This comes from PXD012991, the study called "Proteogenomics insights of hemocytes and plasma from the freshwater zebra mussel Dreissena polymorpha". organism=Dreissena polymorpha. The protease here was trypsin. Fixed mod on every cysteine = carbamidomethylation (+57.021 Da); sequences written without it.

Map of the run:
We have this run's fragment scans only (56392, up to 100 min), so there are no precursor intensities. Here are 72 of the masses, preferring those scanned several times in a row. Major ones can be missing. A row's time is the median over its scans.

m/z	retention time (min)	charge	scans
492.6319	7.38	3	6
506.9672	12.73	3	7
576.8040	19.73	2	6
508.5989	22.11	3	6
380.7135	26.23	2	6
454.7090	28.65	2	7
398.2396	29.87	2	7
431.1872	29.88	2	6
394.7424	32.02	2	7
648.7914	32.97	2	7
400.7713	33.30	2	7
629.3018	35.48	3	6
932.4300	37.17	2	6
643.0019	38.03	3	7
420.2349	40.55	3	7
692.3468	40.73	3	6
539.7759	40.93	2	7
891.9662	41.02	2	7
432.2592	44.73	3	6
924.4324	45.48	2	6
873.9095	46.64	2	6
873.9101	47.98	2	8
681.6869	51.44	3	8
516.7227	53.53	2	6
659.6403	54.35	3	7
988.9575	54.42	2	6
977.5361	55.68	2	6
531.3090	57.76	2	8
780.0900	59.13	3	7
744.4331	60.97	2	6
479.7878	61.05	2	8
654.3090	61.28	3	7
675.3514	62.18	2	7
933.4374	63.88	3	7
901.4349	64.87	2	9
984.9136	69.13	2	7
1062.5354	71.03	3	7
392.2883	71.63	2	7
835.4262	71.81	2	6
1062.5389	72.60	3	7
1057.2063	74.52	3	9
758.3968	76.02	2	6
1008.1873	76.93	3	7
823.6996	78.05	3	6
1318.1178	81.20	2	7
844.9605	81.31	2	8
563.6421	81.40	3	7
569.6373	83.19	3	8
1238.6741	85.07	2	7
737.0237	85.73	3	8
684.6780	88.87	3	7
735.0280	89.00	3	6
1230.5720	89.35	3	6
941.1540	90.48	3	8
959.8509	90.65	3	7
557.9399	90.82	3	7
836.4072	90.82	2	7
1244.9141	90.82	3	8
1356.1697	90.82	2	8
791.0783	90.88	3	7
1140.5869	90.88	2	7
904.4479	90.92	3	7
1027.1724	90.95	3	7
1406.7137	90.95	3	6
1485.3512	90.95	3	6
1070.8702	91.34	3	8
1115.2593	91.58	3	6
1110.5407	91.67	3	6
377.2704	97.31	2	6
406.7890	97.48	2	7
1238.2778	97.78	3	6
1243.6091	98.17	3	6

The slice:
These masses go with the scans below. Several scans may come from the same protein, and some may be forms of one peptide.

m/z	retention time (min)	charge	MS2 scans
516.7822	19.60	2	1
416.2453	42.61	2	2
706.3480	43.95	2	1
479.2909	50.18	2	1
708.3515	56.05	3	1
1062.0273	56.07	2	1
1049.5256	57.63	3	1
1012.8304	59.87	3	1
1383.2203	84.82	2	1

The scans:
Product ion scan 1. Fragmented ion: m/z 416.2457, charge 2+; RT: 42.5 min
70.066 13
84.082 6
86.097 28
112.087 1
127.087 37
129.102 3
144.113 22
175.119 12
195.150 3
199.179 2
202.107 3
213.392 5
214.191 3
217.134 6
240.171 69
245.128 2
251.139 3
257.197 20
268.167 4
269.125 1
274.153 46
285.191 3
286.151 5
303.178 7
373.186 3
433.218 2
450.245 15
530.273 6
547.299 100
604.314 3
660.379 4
Plausible peptides: not identified

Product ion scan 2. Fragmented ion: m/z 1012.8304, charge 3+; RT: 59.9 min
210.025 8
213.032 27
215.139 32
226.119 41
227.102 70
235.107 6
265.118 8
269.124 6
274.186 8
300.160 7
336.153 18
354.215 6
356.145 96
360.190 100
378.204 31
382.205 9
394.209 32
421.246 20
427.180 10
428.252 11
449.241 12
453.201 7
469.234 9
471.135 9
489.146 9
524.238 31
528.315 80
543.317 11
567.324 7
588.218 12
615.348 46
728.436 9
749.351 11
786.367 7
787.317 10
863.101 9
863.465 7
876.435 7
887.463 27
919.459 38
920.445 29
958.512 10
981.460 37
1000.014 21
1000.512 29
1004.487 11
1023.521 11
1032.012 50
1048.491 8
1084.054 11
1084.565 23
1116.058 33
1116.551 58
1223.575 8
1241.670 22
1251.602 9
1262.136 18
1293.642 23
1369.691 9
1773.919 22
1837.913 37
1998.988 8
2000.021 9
Plausible peptides:
1. LTYAPEEPAPQPSAETSKDFM[Oxidation]ISPGNIK isolated at M+2: 0.90
From: Arrestin C-terminal-like domain-containing protein (DPMN_134151, A0A9D4FWQ1)
Explained peaks: 360.190 [b3-H2O]; 356.145 [int PEE]; 528.315 [y5]; 1116.551 [y21++ iso1]; 1032.012 [y19++]; 615.348 [y6]; 919.459 [y17++]; 1837.913 [y17]; 1116.058 [y21++]; 215.139 [b2]; 394.209 [int PAPQ]; 378.204 [b3]; 524.238 [int PEEPA]; 1000.512 [y19-CH4SO++ iso1]; 887.463 [y17-CH4SO++]; 1084.565 [y21-CH4SO++ iso1]; 1293.642 [y24++]; 1773.919 [y17-CH4SO]; 1000.014 [y19-CH4SO++]; 421.246 [a4]; 449.241 [b4]; 1084.054 [y21-CH4SO++]; 728.436 [y7]; 453.201 [int PEEP]; 786.367 [b7-H2O]; 269.124 [int PGN]

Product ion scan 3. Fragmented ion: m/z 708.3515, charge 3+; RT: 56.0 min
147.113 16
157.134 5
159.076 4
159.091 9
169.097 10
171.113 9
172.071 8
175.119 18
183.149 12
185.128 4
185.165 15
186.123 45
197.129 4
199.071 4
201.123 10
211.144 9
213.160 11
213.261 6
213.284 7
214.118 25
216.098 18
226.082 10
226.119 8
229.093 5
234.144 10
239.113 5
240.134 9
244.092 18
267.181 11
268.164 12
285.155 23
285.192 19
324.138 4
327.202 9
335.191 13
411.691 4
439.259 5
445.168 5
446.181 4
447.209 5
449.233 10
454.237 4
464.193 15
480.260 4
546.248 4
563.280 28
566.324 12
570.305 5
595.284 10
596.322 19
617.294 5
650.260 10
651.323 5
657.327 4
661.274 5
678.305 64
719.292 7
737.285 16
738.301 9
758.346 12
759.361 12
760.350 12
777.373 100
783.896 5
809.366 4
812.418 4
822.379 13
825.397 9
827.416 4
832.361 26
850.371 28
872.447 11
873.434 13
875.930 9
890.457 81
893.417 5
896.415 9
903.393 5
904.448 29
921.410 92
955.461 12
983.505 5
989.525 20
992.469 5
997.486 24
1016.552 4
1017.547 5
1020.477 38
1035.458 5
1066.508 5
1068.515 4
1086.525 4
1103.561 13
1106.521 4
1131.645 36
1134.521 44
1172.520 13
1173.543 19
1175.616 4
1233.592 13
Plausible peptides:
1. YYHGESIAVNVLVDNNTSK: 0.99
From: Arrestin C-terminal-like domain-containing protein (DPMN_134151, A0A9D4FWQ1)
Explained peaks: 777.373 [y7]; 921.410 [b8]; 890.457 [y8]; 678.305 [y6]; 186.123 [int VN-CO]; 1134.521 [b10]; 1020.477 [b9]; 850.371 [b7]; 563.280 [y5]; 832.361 [b7-H2O]; 214.118 [int VN]; 285.155 [int AVN]; 989.525 [y9]; 216.098 [int NT]; 147.113 [y1]; 737.285 [b6]; 464.193 [b3]; 185.165 [int VL-CO]; 335.191 [y3]; 873.434 [y8-NH3]; 1233.592 [b11]; 822.379 [a7]; 1103.561 [y10]; 759.361 [y7-H2O]; 760.350 [y7-NH3]; 872.447 [y8-H2O]; 213.160 [int VL]; 650.260 [b5]; 449.233 [y4]; 201.123 [int SI]; 234.144 [y2]; 171.113 [int AV]; 159.091 [y3-H2O++]; 327.202 [int NVL]; 893.417 [a8]; 229.093 [int NN]; 157.134 [int IA-CO]; 445.168 [int DNNT]; 617.294 [b11++]; 661.274 [y6-NH3]; 903.393 [b8-H2O]; 1106.521 [a10]; 185.128 [int IA]; 446.181 [b3-H2O]; 1086.525 [y10-NH3]; 546.248 [y5-NH3]

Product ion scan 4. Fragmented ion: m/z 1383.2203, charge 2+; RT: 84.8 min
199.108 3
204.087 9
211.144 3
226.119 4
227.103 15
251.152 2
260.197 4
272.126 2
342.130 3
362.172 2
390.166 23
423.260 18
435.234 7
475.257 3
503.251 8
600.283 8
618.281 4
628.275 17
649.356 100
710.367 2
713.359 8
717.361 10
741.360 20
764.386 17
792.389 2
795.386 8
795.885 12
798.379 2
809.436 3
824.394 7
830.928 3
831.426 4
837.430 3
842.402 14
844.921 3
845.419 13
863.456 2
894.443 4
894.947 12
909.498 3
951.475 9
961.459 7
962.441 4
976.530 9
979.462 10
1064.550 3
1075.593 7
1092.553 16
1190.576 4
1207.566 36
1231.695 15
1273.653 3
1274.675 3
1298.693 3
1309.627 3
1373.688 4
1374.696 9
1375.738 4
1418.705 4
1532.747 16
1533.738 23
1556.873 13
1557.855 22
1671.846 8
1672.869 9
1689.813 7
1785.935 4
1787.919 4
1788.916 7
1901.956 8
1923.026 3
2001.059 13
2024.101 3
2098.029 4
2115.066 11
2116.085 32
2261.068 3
Plausible peptides:
1. DFIDHLTHIDPIDGVVLVDPEYLK isolated at M+2: 0.99
From: Arrestin C-terminal-like domain-containing protein (DPMN_134151, A0A9D4FWQ1)
Explained peaks: 649.356 [y5]; 1207.566 [b10]; 2116.085 [b19 iso1]; 1533.738 [b13 iso1]; 390.166 [int PEY]; 741.360 [b6]; 423.260 [y3]; 628.275 [b5]; 764.386 [y6]; 1092.553 [b9]; 1532.747 [b13]; 227.103 [int PE]; 1231.695 [y11]; 842.402 [b7]; 1556.873 [y14]; 845.419 [b15++ iso1]; 894.947 [b16++ iso1]; 795.885 [b14++ iso1]; 2115.066 [b19]; 979.462 [b8]; 976.530 [y8]; 951.475 [a8]; 503.251 [int PEYL]; 713.359 [a6]; 600.283 [a5]; 795.386 [b14++]; 1788.916 [b16 iso1]; 824.394 [b7-H2O]; 961.459 [b8-H2O]; 1075.593 [y9]; 894.443 [b16++]; 260.197 [y2]; 1787.919 [b16]; 1373.688 [prec-NH3++]; 844.921 [b15++]; 211.144 [int PI]; 342.130 [int DPE]; 199.108 [int PE-CO]; 1064.550 [a9]; 863.456 [y7]; 272.126 [int DGV]; 251.152 [int HL]

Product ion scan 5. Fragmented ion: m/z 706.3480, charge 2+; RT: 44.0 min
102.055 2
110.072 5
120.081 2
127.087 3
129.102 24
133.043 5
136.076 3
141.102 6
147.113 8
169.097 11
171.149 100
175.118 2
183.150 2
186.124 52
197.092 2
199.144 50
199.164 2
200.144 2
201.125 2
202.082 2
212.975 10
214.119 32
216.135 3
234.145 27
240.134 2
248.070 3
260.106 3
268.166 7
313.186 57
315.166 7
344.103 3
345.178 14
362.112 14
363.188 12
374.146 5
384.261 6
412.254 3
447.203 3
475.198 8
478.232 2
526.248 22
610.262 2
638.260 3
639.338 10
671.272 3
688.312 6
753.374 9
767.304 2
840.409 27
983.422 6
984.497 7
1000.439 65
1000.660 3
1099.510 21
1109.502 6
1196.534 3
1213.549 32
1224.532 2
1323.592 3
Plausible peptides:
1. VVNVCSNLYESK: 0.99
From: ATP synthase subunit a (ATP6, A0A1P8NLW5)
Explained peaks: 171.149 [a2]; 1000.439 [y8]; 313.186 [b3]; 186.124 [int VN-CO]; 199.144 [b2]; 214.119 [int VN]; 1213.549 [y10]; 234.145 [y2]; 840.409 [y7]; 129.102 [y1-H2O]; 526.248 [y4]; 1099.510 [y9]; 362.112 [int CSN]; 345.178 [y3-H2O]; 363.188 [y3]; 639.338 [y5]; 753.374 [y6]; 475.198 [int CSNL]; 147.113 [y1]; 315.166 [int SNL]; 384.261 [a4]; 133.043 [immonium C(cam)]; 374.146 [int NVC]; 1196.534 [y10-NH3]; 248.070 [int CS]; 136.076 [immonium Y]; 216.135 [y2-H2O]; 412.254 [b4]; 344.103 [int CSN-H2O]; 260.106 [int VC]; 478.232 [int SNLY]; 202.082 [int SN]; 102.055 [immonium E]

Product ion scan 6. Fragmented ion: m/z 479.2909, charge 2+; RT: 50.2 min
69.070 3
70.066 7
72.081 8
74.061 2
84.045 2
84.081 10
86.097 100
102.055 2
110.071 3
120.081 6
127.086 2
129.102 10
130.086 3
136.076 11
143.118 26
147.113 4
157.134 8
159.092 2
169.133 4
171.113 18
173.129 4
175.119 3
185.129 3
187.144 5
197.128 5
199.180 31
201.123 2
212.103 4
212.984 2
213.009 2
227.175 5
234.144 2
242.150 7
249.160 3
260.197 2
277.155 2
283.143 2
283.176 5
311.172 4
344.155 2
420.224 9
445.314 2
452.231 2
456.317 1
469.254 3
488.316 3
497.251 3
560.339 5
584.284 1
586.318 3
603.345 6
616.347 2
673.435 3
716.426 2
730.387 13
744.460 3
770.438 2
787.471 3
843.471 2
Plausible peptides:
1. GLALDGK[Carbamyl]LK: 0.90
From: Arrestin C-terminal-like domain-containing protein (DPMN_134151, A0A9D4FWQ1)
Explained peaks: 86.097 [immonium L/I]; 143.118 [a2]; 171.113 [b2]; 129.102 [y1-H2O]; 84.081 [immonium K-NH3]; 157.134 [int LA-CO]; 242.150 [b3]; 603.345 [y5]; 147.113 [y1]; 185.129 [int LA]; 787.471 [y7]; 488.316 [y4]; 586.318 [y5-NH3]; 130.086 [y1-NH3]; 260.197 [y2]; 716.426 [y6]; 770.438 [y7-NH3]; 344.155 [int DGK[Carbamyl]]

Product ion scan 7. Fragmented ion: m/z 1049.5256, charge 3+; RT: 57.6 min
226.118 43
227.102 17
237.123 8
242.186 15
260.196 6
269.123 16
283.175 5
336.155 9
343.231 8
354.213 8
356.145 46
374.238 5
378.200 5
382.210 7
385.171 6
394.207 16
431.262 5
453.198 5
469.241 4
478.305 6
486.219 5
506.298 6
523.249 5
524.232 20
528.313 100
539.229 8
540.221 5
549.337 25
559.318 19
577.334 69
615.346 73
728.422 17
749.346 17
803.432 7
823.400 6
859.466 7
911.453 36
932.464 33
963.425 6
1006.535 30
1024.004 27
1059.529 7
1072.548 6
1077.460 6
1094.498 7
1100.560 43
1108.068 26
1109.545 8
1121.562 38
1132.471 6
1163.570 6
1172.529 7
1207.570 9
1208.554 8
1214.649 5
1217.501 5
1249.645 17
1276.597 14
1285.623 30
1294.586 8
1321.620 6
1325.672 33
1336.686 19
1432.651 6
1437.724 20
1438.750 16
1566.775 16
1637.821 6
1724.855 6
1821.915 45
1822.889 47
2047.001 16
Plausible peptides:
1. KLTYAPEEPAPQPSAETSKDFMISPGNIK: 0.99
From: Arrestin C-terminal-like domain-containing protein (DPMN_134151, A0A9D4FWQ1)
Explained peaks: 528.313 [y5]; 615.346 [y6]; 577.334 [b5]; 356.145 [int PEE]; 1821.915 [y17]; 1100.560 [b10]; 226.118 [int PQ]; 1121.562 [y10]; 911.453 [y17++]; 932.464 [b8]; 1325.672 [b12]; 1006.535 [y9]; 1285.623 [y24++]; 1024.004 [y19++]; 1108.068 [y21++]; 549.337 [a5]; 524.232 [int PEEPA]; 1437.724 [y13]; 559.318 [b5-H2O]; 1336.686 [y12]; 728.422 [y7]; 1249.645 [y11]; 227.102 [int PE]; 269.123 [int PGN]; 394.207 [int PAPQ]; 1566.775 [y14]; 2047.001 [y19]; 242.186 [b2]; 1276.597 [y24-H2O++]; 336.155 [int TYA]; 343.231 [b3]; 859.466 [y8]; 1059.529 [y20++]; 382.210 [int PGNI]; 803.432 [b7]; 385.171 [int PSAE]; 1724.855 [y16]; 506.298 [b4]; 1637.821 [y15]; 1163.570 [y22-H2O++]; 260.196 [y2]; 486.219 [int PSAET]; 453.198 [int PEEP]; 374.238 [y3]; 378.200 [int LTY]; 431.262 [y4]

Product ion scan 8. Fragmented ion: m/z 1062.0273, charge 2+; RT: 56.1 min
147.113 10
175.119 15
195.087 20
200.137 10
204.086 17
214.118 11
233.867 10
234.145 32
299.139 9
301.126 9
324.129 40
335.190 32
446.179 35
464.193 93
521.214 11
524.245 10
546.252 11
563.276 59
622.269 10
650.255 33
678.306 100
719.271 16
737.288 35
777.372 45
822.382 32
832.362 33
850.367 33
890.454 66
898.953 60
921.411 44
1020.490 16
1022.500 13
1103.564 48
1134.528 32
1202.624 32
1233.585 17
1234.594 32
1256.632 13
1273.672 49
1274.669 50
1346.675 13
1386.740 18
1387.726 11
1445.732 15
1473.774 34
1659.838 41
The same neutral mass as scan 3, at another charge and at about the same time. The peaks in common include scan 3's y1, y2, y3, y5, y6, y7, y8 and y10.
Plausible peptides:
1. YYHGESIAVNVLVDNNTSK: 0.99
From: Arrestin C-terminal-like domain-containing protein (DPMN_134151, A0A9D4FWQ1)
Explained peaks: 678.306 [y6]; 464.193 [b3]; 890.454 [y8]; 898.953 [y17++]; 563.276 [y5]; 1274.669 [y12 iso1]; 1273.672 [y12]; 1103.564 [y10]; 777.372 [y7]; 921.411 [b8]; 1659.838 [y16]; 324.129 [int HGE]; 737.288 [b6]; 446.179 [b3-H2O]; 1473.774 [y14]; 650.255 [b5]; 832.362 [b7-H2O]; 850.367 [b7]; 1202.624 [y11]; 1134.528 [b10]; 234.145 [y2]; 335.190 [y3]; 195.087 [int HG]; 1386.740 [y13]; 1233.585 [b11]; 1020.490 [b9]; 719.271 [b6-H2O]; 1445.732 [b13]; 1256.632 [y12-NH3]; 1346.675 [b12]; 214.118 [int VN]; 521.214 [b4]; 546.252 [y5-NH3]; 147.113 [y1]; 299.139 [a2]; 301.126 [int YH]

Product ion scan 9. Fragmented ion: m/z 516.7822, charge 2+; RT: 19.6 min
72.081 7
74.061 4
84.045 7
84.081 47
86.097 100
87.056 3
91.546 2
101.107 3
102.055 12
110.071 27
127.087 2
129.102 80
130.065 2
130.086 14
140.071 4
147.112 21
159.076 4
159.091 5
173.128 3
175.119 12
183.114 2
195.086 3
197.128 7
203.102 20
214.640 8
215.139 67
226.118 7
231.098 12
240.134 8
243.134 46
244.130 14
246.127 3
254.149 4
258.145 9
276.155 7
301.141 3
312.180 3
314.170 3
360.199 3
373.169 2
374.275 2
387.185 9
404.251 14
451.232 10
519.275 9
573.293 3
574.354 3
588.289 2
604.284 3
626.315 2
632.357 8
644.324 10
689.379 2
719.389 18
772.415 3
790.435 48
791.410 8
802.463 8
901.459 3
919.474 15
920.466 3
Plausible peptides:
1. LEASLDKEK: 0.99
From: Arrestin C-terminal-like domain-containing protein (DPMN_134151, A0A9D4FWQ1)
Explained peaks: 86.097 [immonium L/I]; 129.102 [y1-H2O]; 215.139 [a2]; 790.435 [y7]; 84.081 [immonium K-NH3]; 243.134 [b2]; 147.112 [y1]; 719.389 [y6]; 919.474 [y8]; 244.130 [int DK]; 404.251 [y3]; 130.086 [y1-NH3]; 102.055 [immonium E]; 451.232 [y8-H2O++]; 519.275 [y4]; 258.145 [y2-H2O]; 387.185 [int ASLD]; 632.357 [y5]; 84.045 [immonium E-H2O]; 276.155 [y2]; 159.076 [int AS]; 901.459 [y8-H2O]; 772.415 [y7-H2O]; 314.170 [b3]; 101.107 [immonium K]; 360.199 [y6++]; 373.169 [int DKE]

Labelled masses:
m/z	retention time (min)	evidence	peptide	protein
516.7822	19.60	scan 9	LEASLDKEK	Arrestin C-terminal-like domain-containing protein (A0A9D4FWQ1)
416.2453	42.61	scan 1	no label	-
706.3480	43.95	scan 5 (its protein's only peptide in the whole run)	VVNVCSNLYESK	ATP6 (rests on one peptide)
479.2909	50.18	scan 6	GLALDGK[Carbamyl]LK	Arrestin C-terminal-like domain-containing protein (A0A9D4FWQ1)
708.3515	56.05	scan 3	YYHGESIAVNVLVDNNTSK	Arrestin C-terminal-like domain-containing protein (A0A9D4FWQ1)
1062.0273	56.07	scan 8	YYHGESIAVNVLVDNNTSK	Arrestin C-terminal-like domain-containing protein (A0A9D4FWQ1)
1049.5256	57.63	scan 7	KLTYAPEEPAPQPSAETSKDFMISPGNIK	Arrestin C-terminal-like domain-containing protein (A0A9D4FWQ1)
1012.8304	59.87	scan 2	LTYAPEEPAPQPSAETSKDFM[Oxidation]ISPGNIK isolated at M+2	Arrestin C-terminal-like domain-containing protein (A0A9D4FWQ1)
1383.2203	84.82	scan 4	DFIDHLTHIDPIDGVVLVDPEYLK isolated at M+2	Arrestin C-terminal-like domain-containing protein (A0A9D4FWQ1)

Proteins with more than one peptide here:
- Scans 2, 3, 4, 6, 7, 8 and 9: 6 peptides of Arrestin C-terminal-like domain-containing protein (DPMN_134151, A0A9D4FWQ1). These scans cover residues 28-51, 172-228 and 291-299 of its 419 residues.